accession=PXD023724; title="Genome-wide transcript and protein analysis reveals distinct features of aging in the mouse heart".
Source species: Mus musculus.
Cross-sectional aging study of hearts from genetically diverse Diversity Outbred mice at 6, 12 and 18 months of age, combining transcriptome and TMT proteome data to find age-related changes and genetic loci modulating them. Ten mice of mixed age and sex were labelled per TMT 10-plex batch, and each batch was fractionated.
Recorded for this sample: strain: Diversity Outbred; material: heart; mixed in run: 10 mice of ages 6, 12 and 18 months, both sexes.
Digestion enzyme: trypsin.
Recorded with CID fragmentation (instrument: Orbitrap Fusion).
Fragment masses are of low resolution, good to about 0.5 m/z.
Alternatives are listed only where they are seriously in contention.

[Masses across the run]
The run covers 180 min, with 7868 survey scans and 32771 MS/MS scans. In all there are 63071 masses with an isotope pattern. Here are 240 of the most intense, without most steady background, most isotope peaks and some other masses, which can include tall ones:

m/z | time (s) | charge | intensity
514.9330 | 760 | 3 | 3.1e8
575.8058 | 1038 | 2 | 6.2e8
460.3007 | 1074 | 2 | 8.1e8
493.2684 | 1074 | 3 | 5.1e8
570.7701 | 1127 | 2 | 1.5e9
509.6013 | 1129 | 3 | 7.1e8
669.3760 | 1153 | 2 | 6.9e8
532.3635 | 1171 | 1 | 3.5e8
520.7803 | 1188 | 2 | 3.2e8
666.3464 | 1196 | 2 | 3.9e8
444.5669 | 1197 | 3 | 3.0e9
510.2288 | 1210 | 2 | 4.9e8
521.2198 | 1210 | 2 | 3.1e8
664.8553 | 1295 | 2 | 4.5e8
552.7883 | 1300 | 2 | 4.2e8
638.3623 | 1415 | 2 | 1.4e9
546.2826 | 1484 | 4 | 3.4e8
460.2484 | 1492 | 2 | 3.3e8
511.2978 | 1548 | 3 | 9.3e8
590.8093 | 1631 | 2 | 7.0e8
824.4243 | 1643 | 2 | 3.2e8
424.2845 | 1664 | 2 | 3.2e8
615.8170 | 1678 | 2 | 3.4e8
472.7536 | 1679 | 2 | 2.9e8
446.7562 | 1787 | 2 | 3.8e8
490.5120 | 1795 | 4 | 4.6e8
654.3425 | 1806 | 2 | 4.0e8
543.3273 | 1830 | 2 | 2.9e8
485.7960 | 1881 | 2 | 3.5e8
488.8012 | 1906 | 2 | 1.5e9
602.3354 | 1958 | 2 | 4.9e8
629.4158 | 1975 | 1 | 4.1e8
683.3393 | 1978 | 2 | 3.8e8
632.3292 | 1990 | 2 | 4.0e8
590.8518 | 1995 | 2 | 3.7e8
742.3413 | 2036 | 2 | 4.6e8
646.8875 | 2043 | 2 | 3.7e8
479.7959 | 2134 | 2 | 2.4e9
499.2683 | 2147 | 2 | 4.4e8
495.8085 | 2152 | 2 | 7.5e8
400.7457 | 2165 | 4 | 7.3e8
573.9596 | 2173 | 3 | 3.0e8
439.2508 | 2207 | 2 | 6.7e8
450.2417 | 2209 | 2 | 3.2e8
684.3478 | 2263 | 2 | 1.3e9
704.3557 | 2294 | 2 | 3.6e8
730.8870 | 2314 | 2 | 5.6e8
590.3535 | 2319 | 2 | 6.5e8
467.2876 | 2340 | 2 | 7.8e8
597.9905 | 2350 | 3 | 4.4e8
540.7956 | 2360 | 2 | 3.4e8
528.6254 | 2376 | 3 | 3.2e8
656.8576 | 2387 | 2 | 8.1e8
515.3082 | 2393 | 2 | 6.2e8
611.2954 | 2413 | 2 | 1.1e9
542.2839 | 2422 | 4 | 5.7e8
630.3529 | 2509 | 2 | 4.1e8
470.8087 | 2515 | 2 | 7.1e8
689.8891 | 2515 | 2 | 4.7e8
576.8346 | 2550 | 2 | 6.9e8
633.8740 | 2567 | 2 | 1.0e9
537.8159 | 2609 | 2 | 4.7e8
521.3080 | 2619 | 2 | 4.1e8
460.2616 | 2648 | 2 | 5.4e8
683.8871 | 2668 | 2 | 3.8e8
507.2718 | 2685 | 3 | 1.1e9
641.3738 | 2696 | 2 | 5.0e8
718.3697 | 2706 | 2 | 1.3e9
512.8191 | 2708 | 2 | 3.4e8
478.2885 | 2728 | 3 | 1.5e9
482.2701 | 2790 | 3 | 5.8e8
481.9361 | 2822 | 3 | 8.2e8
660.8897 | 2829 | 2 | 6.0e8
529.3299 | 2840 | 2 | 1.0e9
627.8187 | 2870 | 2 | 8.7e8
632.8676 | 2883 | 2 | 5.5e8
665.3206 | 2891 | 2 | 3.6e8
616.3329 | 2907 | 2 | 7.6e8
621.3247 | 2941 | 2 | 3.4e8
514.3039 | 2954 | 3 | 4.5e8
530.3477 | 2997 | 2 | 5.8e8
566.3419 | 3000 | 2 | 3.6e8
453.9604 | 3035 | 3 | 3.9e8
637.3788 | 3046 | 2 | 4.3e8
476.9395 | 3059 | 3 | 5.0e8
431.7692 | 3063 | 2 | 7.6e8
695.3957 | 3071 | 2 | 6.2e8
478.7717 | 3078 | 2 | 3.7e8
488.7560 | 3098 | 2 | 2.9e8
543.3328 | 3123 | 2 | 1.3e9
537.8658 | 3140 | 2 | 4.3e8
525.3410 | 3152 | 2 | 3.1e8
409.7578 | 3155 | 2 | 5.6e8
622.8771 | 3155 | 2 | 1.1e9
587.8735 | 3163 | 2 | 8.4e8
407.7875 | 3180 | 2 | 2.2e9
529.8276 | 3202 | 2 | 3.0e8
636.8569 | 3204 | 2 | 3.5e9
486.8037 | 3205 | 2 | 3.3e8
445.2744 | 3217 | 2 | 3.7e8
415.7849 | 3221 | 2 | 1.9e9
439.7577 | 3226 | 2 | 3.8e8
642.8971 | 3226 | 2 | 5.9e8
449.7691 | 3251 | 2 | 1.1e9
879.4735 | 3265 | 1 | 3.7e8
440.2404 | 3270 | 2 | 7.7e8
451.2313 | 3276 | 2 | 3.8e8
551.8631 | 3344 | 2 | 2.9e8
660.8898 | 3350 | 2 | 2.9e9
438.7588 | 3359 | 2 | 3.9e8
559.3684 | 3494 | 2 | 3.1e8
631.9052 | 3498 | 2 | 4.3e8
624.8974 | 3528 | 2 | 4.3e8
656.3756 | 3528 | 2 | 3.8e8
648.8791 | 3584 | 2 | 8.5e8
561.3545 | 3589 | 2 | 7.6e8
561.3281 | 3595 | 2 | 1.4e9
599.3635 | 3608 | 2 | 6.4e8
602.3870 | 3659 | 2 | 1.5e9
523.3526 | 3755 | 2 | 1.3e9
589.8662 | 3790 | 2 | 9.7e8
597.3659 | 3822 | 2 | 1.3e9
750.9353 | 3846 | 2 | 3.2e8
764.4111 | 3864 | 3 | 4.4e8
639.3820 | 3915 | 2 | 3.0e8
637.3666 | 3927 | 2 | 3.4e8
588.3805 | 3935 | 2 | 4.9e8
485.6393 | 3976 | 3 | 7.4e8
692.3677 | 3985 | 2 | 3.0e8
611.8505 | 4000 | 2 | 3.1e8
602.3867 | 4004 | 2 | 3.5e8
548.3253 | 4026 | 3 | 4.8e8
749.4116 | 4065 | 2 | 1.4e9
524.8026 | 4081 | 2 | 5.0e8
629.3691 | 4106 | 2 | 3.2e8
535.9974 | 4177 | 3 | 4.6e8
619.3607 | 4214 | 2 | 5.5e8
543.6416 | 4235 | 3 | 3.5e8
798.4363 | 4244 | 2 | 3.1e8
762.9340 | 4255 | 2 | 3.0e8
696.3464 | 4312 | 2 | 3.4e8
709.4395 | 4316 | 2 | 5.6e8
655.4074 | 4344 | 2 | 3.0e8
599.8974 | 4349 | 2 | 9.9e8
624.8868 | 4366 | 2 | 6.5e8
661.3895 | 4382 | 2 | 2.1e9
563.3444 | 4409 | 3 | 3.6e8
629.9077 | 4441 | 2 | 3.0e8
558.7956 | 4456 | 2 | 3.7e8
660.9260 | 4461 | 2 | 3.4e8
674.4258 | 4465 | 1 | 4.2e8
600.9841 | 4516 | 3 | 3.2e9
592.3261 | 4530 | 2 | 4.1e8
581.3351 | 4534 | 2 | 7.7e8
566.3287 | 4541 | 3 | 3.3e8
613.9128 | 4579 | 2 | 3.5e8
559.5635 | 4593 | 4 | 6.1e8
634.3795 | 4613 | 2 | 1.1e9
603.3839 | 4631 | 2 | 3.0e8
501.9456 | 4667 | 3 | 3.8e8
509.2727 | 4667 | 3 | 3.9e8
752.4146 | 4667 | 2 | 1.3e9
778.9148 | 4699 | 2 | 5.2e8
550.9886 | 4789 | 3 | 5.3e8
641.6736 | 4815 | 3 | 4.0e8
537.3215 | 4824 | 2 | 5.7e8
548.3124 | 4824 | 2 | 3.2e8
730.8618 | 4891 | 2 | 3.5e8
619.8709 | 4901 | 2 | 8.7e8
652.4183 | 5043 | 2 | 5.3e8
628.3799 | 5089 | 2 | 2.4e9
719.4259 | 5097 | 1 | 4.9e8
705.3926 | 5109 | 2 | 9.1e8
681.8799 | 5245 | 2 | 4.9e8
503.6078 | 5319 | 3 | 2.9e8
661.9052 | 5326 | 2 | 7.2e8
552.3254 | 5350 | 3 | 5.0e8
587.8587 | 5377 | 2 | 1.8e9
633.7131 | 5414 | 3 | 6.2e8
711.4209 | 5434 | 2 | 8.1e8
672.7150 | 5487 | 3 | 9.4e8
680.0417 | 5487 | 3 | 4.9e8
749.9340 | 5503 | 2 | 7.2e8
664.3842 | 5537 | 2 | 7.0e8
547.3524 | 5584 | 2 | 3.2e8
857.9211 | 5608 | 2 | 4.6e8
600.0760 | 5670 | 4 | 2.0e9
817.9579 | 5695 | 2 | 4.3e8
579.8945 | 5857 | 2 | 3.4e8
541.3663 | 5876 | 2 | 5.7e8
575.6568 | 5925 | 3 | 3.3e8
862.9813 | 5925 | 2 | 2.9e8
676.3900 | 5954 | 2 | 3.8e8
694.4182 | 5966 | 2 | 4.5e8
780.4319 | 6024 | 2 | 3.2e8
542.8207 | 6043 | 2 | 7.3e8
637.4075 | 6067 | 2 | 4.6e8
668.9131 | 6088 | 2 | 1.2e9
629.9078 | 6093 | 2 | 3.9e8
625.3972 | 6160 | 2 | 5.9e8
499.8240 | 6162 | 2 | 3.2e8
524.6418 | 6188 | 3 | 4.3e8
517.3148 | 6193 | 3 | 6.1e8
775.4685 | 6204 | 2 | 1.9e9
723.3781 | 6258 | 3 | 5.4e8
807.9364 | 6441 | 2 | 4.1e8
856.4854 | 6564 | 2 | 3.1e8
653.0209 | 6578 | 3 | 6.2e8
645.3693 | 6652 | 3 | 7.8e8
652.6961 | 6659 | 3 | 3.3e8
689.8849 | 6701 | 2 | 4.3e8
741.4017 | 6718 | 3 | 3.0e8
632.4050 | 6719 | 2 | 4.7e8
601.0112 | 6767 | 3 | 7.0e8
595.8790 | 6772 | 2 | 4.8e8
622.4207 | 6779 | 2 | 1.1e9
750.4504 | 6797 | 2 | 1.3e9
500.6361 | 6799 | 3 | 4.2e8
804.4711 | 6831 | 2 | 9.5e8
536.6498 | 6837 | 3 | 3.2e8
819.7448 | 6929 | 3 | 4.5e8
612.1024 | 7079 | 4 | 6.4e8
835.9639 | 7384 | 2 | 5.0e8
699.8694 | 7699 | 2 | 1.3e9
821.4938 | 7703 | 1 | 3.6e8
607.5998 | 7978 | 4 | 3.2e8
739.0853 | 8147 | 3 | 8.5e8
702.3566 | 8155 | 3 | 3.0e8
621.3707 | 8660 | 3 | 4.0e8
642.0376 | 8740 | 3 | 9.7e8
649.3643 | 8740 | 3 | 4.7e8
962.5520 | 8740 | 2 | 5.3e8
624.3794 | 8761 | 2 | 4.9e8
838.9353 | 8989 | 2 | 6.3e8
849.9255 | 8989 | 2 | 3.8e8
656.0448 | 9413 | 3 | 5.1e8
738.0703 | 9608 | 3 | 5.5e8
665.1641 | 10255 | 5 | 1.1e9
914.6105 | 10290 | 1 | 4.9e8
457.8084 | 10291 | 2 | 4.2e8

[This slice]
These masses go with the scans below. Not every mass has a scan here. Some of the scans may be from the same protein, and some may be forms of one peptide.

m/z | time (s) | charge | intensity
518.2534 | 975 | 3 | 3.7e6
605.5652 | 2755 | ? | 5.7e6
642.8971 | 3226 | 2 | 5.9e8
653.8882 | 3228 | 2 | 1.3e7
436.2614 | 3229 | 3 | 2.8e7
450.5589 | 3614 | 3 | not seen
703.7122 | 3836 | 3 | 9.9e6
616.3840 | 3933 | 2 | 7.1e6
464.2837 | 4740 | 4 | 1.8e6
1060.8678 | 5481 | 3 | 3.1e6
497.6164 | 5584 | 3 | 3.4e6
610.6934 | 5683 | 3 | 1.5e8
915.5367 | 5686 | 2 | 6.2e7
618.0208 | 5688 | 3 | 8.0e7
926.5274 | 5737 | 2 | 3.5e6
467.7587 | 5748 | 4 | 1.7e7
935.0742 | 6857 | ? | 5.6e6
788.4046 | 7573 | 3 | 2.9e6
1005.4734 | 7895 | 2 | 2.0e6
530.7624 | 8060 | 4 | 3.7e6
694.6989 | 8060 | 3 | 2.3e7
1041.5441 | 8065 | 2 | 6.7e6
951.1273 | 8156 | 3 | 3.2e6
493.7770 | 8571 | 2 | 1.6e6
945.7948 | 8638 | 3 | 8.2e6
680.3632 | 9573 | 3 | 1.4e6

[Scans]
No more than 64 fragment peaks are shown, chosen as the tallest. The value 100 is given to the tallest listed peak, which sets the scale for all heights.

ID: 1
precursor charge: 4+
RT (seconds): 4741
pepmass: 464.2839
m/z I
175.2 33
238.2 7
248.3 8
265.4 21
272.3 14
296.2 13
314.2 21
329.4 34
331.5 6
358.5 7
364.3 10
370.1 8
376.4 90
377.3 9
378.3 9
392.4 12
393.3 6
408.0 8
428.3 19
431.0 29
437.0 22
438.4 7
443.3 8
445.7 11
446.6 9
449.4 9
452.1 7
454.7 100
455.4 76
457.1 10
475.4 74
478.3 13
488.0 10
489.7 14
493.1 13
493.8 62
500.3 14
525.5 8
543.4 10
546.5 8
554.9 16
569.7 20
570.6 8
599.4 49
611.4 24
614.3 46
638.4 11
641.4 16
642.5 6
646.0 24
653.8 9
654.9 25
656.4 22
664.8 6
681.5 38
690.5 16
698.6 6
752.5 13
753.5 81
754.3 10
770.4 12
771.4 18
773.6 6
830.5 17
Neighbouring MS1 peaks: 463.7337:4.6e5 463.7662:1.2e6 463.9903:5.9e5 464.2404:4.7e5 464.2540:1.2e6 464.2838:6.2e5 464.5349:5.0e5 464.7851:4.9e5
Matched peaks: y1 +K(+229.16) at 376.4, y2 +V at 475.4, y2(2+) at 238.2, b4 at 638.4, b5 +N at 752.5, b9(2+) at 554.9, b10(2+) +L at 611.4, b11(2+) +S at 654.9, b12(2+) +A at 690.5, b11-H2O(2+) at 646.0, b12-H2O(2+) at 681.5, y1 M+1 at 377.3
Putative peptide: (+229.16)-LSHANSAVVLSAVK(+229.16) [confident]

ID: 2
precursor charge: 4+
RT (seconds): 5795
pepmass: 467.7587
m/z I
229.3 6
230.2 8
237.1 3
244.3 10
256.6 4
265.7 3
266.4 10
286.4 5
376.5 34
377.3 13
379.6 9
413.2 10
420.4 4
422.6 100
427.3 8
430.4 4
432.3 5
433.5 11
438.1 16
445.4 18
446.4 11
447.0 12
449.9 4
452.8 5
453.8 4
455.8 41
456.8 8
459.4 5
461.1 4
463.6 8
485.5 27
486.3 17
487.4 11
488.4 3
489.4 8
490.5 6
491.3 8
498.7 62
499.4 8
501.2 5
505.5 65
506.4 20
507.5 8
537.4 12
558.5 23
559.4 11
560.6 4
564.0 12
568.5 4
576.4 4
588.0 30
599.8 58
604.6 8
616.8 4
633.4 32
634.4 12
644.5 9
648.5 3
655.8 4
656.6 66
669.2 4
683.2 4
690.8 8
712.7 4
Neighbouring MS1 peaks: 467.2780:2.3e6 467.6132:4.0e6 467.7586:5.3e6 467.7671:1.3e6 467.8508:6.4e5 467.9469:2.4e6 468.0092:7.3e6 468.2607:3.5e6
Matched peaks: y1 +K(+229.16) at 376.5, y2 +E at 505.5, y3 +V at 604.6, y7(2+) at 564.0, y8(2+) +A at 599.8, y10(2+) +IL at 712.7, b2 +(+229.16)-QS at 445.4, b3 +I at 558.5, y2 M+1 at 506.4, b3 M+1 at 559.4
Putative peptide: (+229.16)-QSILAIQNEVEK(+229.16) and a calcium ion in place of two protons (+37.947 Da), position not fixed by the fragments [fairly confident]

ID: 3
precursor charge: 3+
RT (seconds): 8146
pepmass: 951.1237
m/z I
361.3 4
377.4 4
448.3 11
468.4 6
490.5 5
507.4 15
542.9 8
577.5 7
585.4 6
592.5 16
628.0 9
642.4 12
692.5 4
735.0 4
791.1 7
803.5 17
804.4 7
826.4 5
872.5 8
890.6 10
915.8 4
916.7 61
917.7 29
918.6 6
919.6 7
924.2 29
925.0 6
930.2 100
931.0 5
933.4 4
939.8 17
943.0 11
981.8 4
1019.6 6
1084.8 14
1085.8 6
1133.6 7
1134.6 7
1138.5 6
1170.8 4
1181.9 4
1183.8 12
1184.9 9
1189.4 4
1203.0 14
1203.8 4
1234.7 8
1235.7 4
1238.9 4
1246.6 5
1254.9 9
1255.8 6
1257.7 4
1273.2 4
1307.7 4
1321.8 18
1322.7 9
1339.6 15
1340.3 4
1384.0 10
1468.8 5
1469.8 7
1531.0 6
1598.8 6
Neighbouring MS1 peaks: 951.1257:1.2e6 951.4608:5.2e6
Matched peaks: y3 +ADR at 361.3, y4 +S at 448.3, y5 +H at 585.4, y6 +G at 642.4, y8 +TM(+15.99) at 890.6, y9 +E at 1019.6, y10 +N at 1133.6, y11 +T at 1234.7, y12 +S at 1321.8, y13 +F at 1468.8, y13(2+) at 735.0, y22(2+) at 1181.9, b1 +(+229.16)-F at 377.4, b2 +L at 490.5, b3 +S at 577.5, b5 +PE at 803.5, b6 +L at 916.7, b7(2+) +P at 507.4, b8 +A at 1084.8, b9 +V at 1183.8, b9(2+) at 592.5, b10 +A at 1254.9, b10(2+) at 628.0, b11 +E at 1384.0, b12 +F at 1531.0, b16(2+) at 981.8, b20(2+) at 1203.0, b23(2+) +SAD at 1339.6, y8-H2O at 872.5, b5 M+1 at 804.4, b6 M+1 at 917.7, b8 M+1 at 1085.8, y10 M+1 at 1134.6, b9 M+1 at 1184.9, y11 M+1 at 1235.7, b10 M+1 at 1255.8, y12 M+1 at 1322.7
Putative peptide: (+229.16)-FLSPELPAVAEFSTNETM(+15.99)GHSADR [confident]

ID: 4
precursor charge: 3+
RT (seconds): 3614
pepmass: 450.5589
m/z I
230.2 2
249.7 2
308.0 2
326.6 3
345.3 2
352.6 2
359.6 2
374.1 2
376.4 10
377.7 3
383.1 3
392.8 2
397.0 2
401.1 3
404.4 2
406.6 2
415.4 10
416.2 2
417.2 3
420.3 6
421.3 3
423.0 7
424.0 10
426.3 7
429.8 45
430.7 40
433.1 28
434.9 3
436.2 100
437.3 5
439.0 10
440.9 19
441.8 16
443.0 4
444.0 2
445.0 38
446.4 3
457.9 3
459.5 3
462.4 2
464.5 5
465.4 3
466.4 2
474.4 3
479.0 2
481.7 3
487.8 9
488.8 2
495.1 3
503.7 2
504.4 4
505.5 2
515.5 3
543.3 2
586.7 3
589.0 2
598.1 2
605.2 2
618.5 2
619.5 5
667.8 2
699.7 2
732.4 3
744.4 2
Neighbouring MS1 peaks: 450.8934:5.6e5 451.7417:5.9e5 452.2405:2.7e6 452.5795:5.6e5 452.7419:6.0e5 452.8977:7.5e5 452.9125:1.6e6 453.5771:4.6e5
Matched peaks: b4 at 732.4, parent-H2O(3+) at 445.0
Putative peptide: (+229.16)-DNC(+57.02)LSDAGIR [fairly confident]

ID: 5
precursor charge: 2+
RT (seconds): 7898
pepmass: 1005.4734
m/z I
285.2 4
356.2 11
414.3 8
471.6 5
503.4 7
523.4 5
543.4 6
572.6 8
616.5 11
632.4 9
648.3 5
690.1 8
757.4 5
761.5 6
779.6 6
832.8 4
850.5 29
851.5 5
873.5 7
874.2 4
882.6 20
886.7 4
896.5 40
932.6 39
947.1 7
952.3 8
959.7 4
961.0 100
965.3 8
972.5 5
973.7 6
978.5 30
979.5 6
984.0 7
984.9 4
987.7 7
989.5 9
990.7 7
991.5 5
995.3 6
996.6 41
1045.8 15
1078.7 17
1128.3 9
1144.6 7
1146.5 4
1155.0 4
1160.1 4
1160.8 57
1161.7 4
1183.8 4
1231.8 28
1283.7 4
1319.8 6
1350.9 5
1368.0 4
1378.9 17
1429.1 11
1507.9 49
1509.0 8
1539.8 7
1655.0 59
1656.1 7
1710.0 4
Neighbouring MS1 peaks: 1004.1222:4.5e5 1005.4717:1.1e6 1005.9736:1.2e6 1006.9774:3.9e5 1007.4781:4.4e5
Matched peaks: y3 +HEA at 356.2, y4 +F at 503.4, y5 +E at 632.4, y6 +F at 779.6, y7 +A at 850.5, y9 +ID at 1078.7, y13 at 1539.8, y15 +GL at 1710.0, b3 +(+229.16)-AGL at 471.6, b4 +T at 572.6, b7 +MND at 932.6, b8 +I at 1045.8, b9 +D at 1160.8, b10 +A at 1231.8, b11 +F at 1378.9, b12 +E at 1507.9, b13 +F at 1655.0, b14(2+) +H at 896.5, b15(2+) +E at 961.0, a11 at 1350.9, parent-H2O(2+) at 996.6, y7 M+1 at 851.5, b9 M+1 at 1161.7, b12 M+1 at 1509.0, b13 M+1 at 1656.1
Putative peptide: (+229.16)-AGLTMNDIDAFEFHEA [confident]

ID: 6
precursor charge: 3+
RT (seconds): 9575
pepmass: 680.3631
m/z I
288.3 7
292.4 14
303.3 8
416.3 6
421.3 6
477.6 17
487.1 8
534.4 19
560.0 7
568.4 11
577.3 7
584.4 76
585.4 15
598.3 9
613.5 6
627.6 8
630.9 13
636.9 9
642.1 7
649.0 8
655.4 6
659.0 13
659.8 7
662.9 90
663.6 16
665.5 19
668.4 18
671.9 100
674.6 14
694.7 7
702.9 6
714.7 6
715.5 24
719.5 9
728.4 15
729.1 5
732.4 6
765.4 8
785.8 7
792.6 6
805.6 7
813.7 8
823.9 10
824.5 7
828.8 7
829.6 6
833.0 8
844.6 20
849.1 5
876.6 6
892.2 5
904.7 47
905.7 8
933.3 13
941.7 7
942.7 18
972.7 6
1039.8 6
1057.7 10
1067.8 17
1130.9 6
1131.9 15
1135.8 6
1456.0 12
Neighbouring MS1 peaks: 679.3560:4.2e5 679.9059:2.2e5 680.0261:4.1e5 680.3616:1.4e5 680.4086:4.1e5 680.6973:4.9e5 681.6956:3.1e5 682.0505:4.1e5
Matched peaks: y2 +LR at 288.3, y3 +Q at 416.3, y5 +PA at 584.4, y6 +M at 715.5, y7 +E at 844.6, y8 +Q at 972.7, y8(2+) at 487.1, y9 +Y at 1135.8, y9(2+) at 568.4, y13(2+) at 792.6, y14(2+) +L at 849.1, b5 at 805.6, b6 +V at 904.7, b7 +Y at 1067.8, b7(2+) at 534.4, b8(2+) +Q at 598.3, b9(2+) +E at 662.9, b10 +M at 1456.0, b10(2+) at 728.4, b14(2+) at 933.3, parent-H2O(3+) at 674.6, y5 M+1 at 585.4, b6 M+1 at 905.7
Putative peptide: (+229.16)-LLFSDVYQEMPAQLR [confident]

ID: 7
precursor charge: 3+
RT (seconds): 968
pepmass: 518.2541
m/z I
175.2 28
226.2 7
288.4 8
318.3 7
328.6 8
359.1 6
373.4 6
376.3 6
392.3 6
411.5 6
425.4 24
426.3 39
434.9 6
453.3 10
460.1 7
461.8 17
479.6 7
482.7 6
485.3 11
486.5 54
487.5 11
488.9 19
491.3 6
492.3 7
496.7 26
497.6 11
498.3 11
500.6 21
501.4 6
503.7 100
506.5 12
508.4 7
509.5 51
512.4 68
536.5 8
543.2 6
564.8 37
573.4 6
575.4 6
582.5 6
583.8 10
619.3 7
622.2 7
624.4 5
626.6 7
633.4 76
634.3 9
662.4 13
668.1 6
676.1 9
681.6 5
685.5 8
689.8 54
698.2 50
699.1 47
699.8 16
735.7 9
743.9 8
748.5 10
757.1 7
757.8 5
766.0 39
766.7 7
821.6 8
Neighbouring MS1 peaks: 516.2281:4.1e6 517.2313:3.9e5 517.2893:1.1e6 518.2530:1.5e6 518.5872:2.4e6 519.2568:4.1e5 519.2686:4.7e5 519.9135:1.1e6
Matched peaks: nothing assigned
Putative peptide: unknown

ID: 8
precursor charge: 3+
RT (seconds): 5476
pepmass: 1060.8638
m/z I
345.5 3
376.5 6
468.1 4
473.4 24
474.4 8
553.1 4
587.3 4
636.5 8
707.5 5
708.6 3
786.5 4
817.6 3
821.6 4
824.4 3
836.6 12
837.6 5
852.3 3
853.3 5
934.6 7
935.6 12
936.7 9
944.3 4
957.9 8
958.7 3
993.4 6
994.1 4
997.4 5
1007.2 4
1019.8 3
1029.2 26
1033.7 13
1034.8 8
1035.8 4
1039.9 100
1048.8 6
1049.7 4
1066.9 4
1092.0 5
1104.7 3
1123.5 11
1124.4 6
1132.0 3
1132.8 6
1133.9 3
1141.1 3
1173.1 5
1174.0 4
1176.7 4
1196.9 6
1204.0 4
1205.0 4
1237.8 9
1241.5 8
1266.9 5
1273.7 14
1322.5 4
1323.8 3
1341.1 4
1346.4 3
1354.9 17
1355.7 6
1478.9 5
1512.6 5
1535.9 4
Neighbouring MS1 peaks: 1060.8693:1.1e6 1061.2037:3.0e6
Matched peaks: y1 +K(+229.16) at 376.5, y2 +P at 473.4, y3 +Y at 636.5, y4 +A at 707.5, y5 +E at 836.6, y6 +V at 935.6, y7 +I at 1048.8, y9 +AM(+15.99) at 1266.9, b4 at 587.3, b6 +YA at 821.6, b7 +L at 934.6, b8 +V at 1033.7, b9 +A at 1104.7, b18(2+) at 957.9, b21(2+) +AM(+15.99)I at 1123.5, b22(2+) +V at 1173.1, b23(2+) +E at 1237.8, b25(2+) +AY at 1354.9, y2 M+1 at 474.4, y5 M+1 at 837.6, y6 M+1 at 936.7, b8 M+1 at 1034.8, y7 M+1 at 1049.7
Putative peptide: (+229.16)-DGGQYALVAAC(+57.02)AAGGQ(+0.98)GHAM(+15.99)IVEAYPK(+229.16) [leaning]

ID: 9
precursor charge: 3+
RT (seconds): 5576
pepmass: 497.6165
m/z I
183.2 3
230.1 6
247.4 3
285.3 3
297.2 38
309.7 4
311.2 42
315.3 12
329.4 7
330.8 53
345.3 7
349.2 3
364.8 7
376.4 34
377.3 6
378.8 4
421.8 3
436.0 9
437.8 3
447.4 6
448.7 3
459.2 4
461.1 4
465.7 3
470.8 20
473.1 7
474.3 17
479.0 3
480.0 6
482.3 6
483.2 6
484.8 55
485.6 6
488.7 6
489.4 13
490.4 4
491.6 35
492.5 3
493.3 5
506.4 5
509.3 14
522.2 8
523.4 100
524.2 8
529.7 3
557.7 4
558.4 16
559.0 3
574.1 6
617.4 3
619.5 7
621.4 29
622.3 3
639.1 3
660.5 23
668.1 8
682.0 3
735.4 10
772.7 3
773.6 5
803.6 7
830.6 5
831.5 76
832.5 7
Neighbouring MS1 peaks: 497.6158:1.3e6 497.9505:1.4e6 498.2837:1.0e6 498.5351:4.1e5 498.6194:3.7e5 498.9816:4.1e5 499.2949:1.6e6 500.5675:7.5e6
Matched peaks: y1 +K(+229.16) at 376.4, y2 +F at 523.4, y3 +H at 660.5, y3(2+) at 330.8, y4 +L at 773.6, y5(2+) +P at 436.0, y6(2+) +F at 509.3, b1 +(+229.16)-D at 345.3, b2 +E at 474.3, b3 +F at 621.4, b3(2+) at 311.2, b5 +PL at 831.5, b6(2+) +H at 484.8, b7(2+) +F at 558.4, y2-NH3 at 506.4, parent-H2O(3+) at 491.6, y1 M+1 at 377.3, b3 M+1 at 622.3, b5 M+1 at 832.5
Putative peptide: (+229.16)-DEFPLHFK(+229.16) [confident]

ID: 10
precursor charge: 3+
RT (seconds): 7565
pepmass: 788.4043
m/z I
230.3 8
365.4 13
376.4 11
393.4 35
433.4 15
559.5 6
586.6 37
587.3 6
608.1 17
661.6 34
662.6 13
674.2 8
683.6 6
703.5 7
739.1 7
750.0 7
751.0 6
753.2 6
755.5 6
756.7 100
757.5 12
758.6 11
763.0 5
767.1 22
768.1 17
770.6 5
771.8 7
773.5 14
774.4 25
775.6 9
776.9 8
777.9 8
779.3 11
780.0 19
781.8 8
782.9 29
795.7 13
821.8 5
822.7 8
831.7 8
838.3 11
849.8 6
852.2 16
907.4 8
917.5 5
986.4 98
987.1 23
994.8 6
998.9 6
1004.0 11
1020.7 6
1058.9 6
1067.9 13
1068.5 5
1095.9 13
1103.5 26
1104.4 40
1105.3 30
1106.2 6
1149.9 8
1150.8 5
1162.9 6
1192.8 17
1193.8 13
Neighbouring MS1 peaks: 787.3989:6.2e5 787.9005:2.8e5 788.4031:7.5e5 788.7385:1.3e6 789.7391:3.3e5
Matched peaks: y1 +K(+229.16) at 376.4, y4 +PTS at 661.6, y5 +L at 774.4, y8 +C(+57.02)TN at 1149.9, y16(2+) at 986.4, b1 +(+229.16)-Y at 393.4, b4 +PNV at 703.5, b7 +FGI at 1020.7, b9(2+) +GD(+21.98) at 608.1, b12(2+) +C(+57.02)TN at 795.7, b13(2+) +L at 852.2, b16(2+) +PTS at 994.8, y5-H2O at 756.7, b3-H2O at 586.6, a1 at 365.4, y4 M+1 at 662.6, y8 M+1 at 1150.8
Putative peptide: (+229.16)-YPNVFGIGDC(+57.02)TNLPTSK(+229.16) with a sodium ion in place of a proton (+21.982 Da); the site is not settled [fairly confident]

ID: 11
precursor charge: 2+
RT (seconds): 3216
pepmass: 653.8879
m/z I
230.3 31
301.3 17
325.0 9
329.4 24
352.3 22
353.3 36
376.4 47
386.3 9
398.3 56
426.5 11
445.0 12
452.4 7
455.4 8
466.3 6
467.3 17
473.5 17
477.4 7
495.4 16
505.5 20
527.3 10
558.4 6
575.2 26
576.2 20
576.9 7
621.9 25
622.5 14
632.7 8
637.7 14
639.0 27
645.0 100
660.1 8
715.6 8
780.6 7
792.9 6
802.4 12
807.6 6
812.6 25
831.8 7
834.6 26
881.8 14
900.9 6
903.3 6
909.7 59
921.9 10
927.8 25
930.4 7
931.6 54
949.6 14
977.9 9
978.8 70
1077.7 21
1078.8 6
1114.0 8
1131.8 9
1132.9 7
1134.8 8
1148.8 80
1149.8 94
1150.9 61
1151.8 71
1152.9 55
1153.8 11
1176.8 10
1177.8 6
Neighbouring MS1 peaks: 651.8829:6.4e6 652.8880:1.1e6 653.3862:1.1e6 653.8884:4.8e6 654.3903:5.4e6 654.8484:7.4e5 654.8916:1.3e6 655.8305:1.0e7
Matched peaks: y1 +K(+229.16) at 376.4, y2 +E(+21.98) at 527.3, y5 +PPL at 834.6, y7 +GS at 978.8, b1 +(+229.16)-V at 329.4, b2 +G at 386.3, b3 +S at 473.5, b6 +PPL at 780.6, b7 +E(+21.98) at 931.6, y3-H2O at 622.5, y6-H2O(2+) at 452.4, b3-H2O at 455.4, a1 at 301.3, parent-H2O(2+) at 645.0
Putative peptide: (+229.16)-VGSPPLEK(+229.16) + a sodium ion in place of a proton (+21.982 Da) (site open) [fairly confident]

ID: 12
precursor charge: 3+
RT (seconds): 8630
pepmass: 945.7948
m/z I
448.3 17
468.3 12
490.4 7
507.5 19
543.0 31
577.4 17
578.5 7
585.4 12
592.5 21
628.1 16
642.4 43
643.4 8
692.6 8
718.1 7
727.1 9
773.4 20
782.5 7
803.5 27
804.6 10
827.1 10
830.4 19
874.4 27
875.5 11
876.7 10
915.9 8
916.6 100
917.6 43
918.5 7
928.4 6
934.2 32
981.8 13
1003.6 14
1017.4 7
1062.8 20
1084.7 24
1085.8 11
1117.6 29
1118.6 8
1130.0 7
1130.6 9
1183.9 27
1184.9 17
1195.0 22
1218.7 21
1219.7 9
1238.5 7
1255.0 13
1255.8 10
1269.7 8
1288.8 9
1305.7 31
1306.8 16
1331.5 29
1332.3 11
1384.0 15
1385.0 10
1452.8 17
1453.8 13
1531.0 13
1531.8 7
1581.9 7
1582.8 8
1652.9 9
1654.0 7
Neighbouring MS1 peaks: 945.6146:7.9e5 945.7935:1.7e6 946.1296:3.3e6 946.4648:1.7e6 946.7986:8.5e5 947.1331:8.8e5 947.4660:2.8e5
Relative to scan 3, this peptide measures about 15.99 Da lighter. Recurring here: scan 3's b10, b10(2+), b11, b12, b16(2+), y4, y5 and y6. Shifted by that mass, divided by the ion's charge: that scan's b20(2+) to 1195.0, b23(2+) to 1331.5, y8 to 874.4, y9 to 1003.6, y10 to 1117.6.
Matched peaks: y4 at 448.3, y5 +H at 585.4, y6 +G at 642.4, y7 +M at 773.4, y8 +T at 874.4, y9 +E at 1003.6, y10 +N at 1117.6, y11 +T at 1218.7, y12 +S at 1305.7, y13 +F at 1452.8, y13(2+) at 727.1, y14 +E at 1581.9, y15 +A at 1652.9, y15(2+) at 827.1, y19(2+) at 1017.4, y21(2+) +PE at 1130.0, b2 +(+229.16)-FL at 490.4, b3 +S at 577.4, b5 +PE at 803.5, b6 +L at 916.6, b8 +PA at 1084.7, b8(2+) at 543.0, b9 +V at 1183.9, b10 +A at 1255.0, b10(2+) at 628.1, b11 +E at 1384.0, b11(2+) at 692.6, b12 +F at 1531.0, b16(2+) at 981.8, b20(2+) at 1195.0, b21(2+) +S at 1238.5, b23(2+) +AD at 1331.5, y13-H2O(2+) at 718.1, y14-H2O(2+) at 782.5, b3 M+1 at 578.5, y6 M+1 at 643.4, b5 M+1 at 804.6, y8 M+1 at 875.5, b6 M+1 at 917.6, b8 M+1 at 1085.8, y10 M+1 at 1118.6, b9 M+1 at 1184.9, y11 M+1 at 1219.7, b10 M+1 at 1255.8, y12 M+1 at 1306.8, b11 M+1 at 1385.0, y13 M+1 at 1453.8, b12 M+1 at 1531.8, y14 M+1 at 1582.8, y15 M+1 at 1654.0
Putative peptide: (+229.16)-FLSPELPAVAEFSTNETMGHSADR [confident]

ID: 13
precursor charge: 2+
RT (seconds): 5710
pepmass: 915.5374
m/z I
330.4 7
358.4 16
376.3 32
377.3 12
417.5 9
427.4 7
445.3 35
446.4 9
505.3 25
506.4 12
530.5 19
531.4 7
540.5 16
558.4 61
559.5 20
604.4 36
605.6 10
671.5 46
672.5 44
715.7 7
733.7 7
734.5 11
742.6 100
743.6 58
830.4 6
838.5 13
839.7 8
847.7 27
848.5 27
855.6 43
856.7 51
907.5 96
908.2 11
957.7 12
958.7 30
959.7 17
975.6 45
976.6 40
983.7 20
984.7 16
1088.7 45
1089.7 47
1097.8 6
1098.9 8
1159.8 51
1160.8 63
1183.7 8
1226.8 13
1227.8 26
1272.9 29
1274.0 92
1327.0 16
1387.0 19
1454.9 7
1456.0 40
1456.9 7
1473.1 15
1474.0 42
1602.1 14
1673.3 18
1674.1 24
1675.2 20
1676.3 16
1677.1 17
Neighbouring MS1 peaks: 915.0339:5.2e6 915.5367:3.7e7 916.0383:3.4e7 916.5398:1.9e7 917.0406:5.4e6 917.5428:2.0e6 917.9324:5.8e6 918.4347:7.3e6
Relative to scan 2, this peptide measures about 37.95 Da lighter. Shared peaks include scan 2's b2, b3, y1, y2 and y3.
Matched peaks: y1 +K(+229.16) at 376.3, y2 +E at 505.3, y3 +V at 604.4, y4 +E at 733.7, y5 +N at 847.7, y6 +Q at 975.6, y7 +I at 1088.7, y8 +A at 1159.8, y9 +L at 1272.9, y11 +SI at 1473.1, b2 +(+229.16)-QS at 445.3, b3 +I at 558.4, b4 +L at 671.5, b5 +A at 742.6, b6 +I at 855.6, b7 +Q at 983.7, b8 +N at 1097.8, b9 +E at 1226.8, y4-H2O at 715.7, y5-NH3 at 830.4, y6-H2O at 957.7, y11-NH3 at 1456.0, b2-H2O at 427.4, b3-H2O at 540.5, a1 at 330.4, a2 at 417.5, a3 at 530.5, b1 or y1-H2O at 358.4, parent-NH3(2+) at 907.5, y1 M+1 at 377.3, b2 M+1 at 446.4, b3 M+1 at 559.5, y3 M+1 at 605.6, b5 M+1 at 743.6, y11-NH3 M+1 at 1456.9
Putative peptide: (+229.16)-QSILAIQNEVEK(+229.16) [confident]

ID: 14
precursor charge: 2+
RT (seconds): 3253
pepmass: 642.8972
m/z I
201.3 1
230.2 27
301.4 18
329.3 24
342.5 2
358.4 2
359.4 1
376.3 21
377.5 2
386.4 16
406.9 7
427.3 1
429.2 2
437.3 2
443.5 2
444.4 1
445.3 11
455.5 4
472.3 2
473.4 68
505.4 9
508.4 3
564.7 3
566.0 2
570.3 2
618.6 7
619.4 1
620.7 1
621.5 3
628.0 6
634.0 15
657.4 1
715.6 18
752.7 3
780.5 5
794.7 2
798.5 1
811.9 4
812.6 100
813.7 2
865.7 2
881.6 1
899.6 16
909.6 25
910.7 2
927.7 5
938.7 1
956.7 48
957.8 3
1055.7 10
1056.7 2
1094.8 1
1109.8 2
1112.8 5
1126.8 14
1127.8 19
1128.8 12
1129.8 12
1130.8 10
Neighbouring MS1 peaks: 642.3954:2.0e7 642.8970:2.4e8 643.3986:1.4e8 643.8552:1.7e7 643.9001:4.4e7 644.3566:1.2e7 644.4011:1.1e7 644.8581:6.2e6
Relative to scan 11, the neutral mass is about 21.98 Da lighter. The peaks in common include that scan's b1, b2, b3, b6 and y1. Shifted by that mass: scan 11's b7 to 909.6, y2 to 505.4, y5 to 812.6, y7 to 956.7.
Matched peaks: y1 +K(+229.16) at 376.3, y2 +E at 505.4, y3 +L at 618.6, y4 +P at 715.6, y5 +P at 812.6, y5(2+) at 406.9, y6 +S at 899.6, y7 +G at 956.7, b1 +(+229.16)-V at 329.3, b2 +G at 386.4, b3 +S at 473.4, b6 +PPL at 780.5, b7 +E at 909.6, y5-H2O at 794.7, b3-H2O at 455.5, a1 at 301.4, a3 at 445.3, parent-H2O(2+) at 634.0, y1 M+1 at 377.5, y3 M+1 at 619.4, y5 M+1 at 813.7, b7 M+1 at 910.7, y7 M+1 at 957.8
Putative peptide: (+229.16)-VGSPPLEK(+229.16) [confident]

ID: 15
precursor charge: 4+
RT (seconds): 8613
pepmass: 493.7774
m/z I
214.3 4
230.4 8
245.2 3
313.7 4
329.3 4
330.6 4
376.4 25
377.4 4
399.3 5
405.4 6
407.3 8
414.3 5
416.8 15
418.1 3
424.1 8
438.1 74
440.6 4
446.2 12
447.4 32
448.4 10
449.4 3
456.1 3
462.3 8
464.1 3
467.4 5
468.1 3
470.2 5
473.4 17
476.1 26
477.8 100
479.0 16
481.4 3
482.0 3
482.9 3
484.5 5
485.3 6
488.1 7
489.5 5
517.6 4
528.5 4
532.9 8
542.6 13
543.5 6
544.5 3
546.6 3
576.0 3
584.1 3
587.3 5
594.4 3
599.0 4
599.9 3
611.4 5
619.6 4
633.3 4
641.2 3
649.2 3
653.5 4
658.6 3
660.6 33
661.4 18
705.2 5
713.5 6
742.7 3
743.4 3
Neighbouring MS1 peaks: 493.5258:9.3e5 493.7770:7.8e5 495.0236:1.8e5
Matched peaks: nothing assigned
Putative peptide: not identified

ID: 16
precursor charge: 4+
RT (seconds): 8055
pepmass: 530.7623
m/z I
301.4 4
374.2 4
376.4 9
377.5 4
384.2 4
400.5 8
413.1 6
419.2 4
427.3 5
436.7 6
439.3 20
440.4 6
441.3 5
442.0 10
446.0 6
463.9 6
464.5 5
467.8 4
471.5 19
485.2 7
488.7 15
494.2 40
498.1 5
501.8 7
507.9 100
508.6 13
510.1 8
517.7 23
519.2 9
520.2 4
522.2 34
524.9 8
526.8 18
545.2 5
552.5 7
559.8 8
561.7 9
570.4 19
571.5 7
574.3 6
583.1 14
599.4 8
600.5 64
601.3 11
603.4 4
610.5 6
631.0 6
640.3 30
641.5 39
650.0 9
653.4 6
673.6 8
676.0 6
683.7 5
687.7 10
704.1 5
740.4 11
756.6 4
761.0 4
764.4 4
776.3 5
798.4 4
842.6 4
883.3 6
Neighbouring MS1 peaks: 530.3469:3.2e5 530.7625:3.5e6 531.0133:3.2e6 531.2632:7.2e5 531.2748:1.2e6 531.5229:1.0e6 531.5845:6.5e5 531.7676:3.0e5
Matched peaks: nothing assigned
Putative peptide: no reliable match

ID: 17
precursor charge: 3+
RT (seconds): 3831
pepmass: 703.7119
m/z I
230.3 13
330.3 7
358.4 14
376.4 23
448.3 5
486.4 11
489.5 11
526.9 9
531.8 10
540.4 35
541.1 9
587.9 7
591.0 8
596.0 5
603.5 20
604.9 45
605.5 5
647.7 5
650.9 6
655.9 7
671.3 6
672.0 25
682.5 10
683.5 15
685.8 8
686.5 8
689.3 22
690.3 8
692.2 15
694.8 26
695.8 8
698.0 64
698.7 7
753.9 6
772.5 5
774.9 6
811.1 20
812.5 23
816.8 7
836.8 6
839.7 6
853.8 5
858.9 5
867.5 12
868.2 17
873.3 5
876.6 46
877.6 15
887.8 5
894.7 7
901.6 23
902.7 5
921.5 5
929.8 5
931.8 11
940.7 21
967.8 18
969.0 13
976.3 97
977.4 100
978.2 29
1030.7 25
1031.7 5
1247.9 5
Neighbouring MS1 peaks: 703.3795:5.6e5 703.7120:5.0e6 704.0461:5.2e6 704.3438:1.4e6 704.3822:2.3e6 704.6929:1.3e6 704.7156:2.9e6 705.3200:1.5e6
Matched peaks: nothing assigned
Putative peptide: unidentified

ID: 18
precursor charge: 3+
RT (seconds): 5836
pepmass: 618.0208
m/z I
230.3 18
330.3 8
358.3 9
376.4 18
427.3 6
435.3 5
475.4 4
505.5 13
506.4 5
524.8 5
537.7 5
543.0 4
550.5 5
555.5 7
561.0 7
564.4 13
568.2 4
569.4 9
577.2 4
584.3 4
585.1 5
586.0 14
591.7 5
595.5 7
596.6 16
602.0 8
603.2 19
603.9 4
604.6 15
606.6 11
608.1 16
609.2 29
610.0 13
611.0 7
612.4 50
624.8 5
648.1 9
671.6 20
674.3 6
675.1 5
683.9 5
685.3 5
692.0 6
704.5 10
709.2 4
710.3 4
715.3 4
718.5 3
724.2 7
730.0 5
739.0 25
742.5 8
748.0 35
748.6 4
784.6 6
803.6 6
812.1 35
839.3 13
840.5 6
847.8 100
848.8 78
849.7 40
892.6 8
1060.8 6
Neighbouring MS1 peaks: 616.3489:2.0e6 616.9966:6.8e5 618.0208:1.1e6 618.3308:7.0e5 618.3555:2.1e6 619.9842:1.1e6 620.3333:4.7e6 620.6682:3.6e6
Against scan 13, the neutral mass is about 21.98 Da heavier. The peaks in common include that scan's b4, b5, y1, y2 and y3.
Matched peaks: y1 +K(+229.16) at 376.4, y2 +E at 505.5, y3 +V at 604.6, y5(2+) +NE(+21.98) at 435.3, y9(2+) at 648.1, y10(2+) +I at 704.5, y11(2+) +S at 748.0, b1 +(+229.16)-Q at 358.3, b4 +SIL at 671.6, b5 +A at 742.5, b11-H2O(2+) at 730.0, a1 at 330.3, b11(2+) or y11-H2O(2+) at 739.0, parent-H2O(3+) at 612.4, y2 M+1 at 506.4
Putative peptide: (+229.16)-QSILAIQNEVEK(+229.16), carrying a sodium ion in place of a proton (+21.982 Da) at an undetermined site [fairly confident]

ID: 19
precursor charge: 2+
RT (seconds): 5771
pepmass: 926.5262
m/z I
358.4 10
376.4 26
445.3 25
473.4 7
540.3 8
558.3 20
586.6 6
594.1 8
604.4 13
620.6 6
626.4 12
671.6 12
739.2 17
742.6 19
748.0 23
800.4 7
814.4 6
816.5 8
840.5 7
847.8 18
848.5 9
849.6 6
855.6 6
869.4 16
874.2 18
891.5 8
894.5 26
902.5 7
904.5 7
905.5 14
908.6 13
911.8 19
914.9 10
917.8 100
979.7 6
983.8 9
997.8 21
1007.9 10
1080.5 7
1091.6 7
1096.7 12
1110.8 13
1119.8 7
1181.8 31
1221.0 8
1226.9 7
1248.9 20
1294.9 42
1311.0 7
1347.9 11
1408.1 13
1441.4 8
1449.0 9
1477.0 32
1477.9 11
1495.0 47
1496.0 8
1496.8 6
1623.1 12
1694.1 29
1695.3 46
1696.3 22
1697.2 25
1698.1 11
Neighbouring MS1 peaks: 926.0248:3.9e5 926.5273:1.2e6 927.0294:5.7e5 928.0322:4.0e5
Matched peaks: nothing assigned
Putative peptide: no reliable match

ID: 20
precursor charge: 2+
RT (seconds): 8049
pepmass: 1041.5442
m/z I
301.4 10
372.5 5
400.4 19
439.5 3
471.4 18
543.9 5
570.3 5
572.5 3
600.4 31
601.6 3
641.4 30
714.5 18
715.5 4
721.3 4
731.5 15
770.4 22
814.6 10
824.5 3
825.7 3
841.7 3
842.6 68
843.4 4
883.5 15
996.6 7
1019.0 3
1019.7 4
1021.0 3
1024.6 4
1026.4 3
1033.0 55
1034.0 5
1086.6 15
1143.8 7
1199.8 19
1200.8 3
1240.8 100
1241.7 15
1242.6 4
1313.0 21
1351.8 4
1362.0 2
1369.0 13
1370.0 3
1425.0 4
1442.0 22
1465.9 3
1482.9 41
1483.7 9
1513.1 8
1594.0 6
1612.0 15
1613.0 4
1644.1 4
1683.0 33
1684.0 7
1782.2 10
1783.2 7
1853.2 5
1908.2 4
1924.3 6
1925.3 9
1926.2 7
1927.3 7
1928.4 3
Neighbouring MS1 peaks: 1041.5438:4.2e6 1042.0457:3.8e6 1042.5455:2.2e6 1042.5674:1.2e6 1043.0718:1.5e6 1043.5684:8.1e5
Matched peaks: y3 +TYR at 439.5, y4 +M at 570.3, y5 +A at 641.4, y6 +E at 770.4, y7 +I at 883.5, y8 +L at 996.6, y9 +F at 1143.8, y10 +P at 1240.8, y11 +Q at 1369.0, y12 +N at 1482.9, y13 +E at 1612.0, y14 +A at 1683.0, y15 +V at 1782.2, b1 +(+229.16)-A at 301.4, b2 +V at 400.4, b3 +A at 471.4, b4 +E at 600.4, b5 +N at 714.5, b6 +Q at 842.6, b8 +PF at 1086.6, b9 +L at 1199.8, b10 +I at 1313.0, b11 +E at 1442.0, b12 +A at 1513.1, b13 +M at 1644.1, b15 +TY at 1908.2, y11-NH3 at 1351.8, y12-NH3 at 1465.9, y13-H2O at 1594.0, b6-H2O at 824.5, b6-NH3 at 825.7, b11-NH3 at 1425.0, a2 at 372.5, a6 at 814.6, parent-H2O(2+) at 1033.0, b4 M+1 at 601.6, b5 M+1 at 715.5, b6 M+1 at 843.4, b9 M+1 at 1200.8, y10 M+1 at 1241.7, y11 M+1 at 1370.0, y12 M+1 at 1483.7, y13 M+1 at 1613.0, y14 M+1 at 1684.0, y15 M+1 at 1783.2
Putative peptide: (+229.16)-AVAENQPFLIEAMTYR [confident]

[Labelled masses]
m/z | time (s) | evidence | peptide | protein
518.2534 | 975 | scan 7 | unknown | -
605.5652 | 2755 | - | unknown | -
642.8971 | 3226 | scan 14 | (+229.16)-VGSPPLEK(+229.16) | Hadhb
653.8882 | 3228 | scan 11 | (+229.16)-VGSPPLEK(+229.16), carrying a sodium ion in place of a proton (+21.982 Da) at an undetermined site | Hadhb
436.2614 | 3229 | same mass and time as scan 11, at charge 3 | (+229.16)-VGSPPLEK(+229.16), carrying a sodium ion in place of a proton (+21.982 Da) at an undetermined site | Hadhb
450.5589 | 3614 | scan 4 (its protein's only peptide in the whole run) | (+229.16)-DNC(+57.02)LSDAGIR | Lrrc42 (rests on one peptide)
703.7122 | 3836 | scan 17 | unknown | -
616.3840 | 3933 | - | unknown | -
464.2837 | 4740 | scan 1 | (+229.16)-LSHANSAVVLSAVK(+229.16) | Ap2b1 (or a close relative)
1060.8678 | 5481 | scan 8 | (+229.16)-DGGQYALVAAC(+57.02)AAGGQ(+0.98)GHAM(+15.99)IVEAYPK(+229.16) (uncertain) | Hadhb, if the peptide is right
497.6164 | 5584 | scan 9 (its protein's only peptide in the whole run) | (+229.16)-DEFPLHFK(+229.16) | Fbxo40 (rests on one peptide)
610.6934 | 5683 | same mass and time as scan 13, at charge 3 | (+229.16)-QSILAIQNEVEK(+229.16) | Actn2
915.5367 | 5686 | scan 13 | (+229.16)-QSILAIQNEVEK(+229.16) | Actn2
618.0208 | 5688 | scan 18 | (+229.16)-QSILAIQNEVEK(+229.16) with a sodium ion in place of a proton (+21.982 Da); the site is not settled | Actn2
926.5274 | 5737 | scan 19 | unknown | -
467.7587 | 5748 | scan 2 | (+229.16)-QSILAIQNEVEK(+229.16) plus a calcium ion in place of two protons (+37.947 Da), site not determined | Actn2
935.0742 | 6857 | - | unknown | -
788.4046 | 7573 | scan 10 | (+229.16)-YPNVFGIGDC(+57.02)TNLPTSK(+229.16) with a sodium ion in place of a proton (+21.982 Da) (unlocalised) | Sqor
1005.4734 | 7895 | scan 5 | (+229.16)-AGLTMNDIDAFEFHEA | Hadhb
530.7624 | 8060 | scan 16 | unknown | -
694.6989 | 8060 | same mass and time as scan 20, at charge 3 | (+229.16)-AVAENQPFLIEAMTYR | Bckdha
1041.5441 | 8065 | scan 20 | (+229.16)-AVAENQPFLIEAMTYR | Bckdha
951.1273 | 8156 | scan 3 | (+229.16)-FLSPELPAVAEFSTNETM(+15.99)GHSADR | Hadhb
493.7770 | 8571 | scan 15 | unknown | -
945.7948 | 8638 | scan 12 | (+229.16)-FLSPELPAVAEFSTNETMGHSADR | Hadhb
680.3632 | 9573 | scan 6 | (+229.16)-LLFSDVYQEMPAQLR | Bckdha

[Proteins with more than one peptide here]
- Scans 3, 5, 11, 12 and 14: 3 peptides of Trifunctional enzyme subunit beta, mitochondrial (Hadhb, Q99JY0). These scans cover residues 207-230, 367-382 and 410-417 of its 475 residues. Scan 8 may belong here too.
- Scans 6 and 20: 2 peptides of 2-oxoisovalerate dehydrogenase subunit alpha, mitochondrial (Bckdha, P50136). These scans cover residues 314-329 and 404-418 of its 442 residues.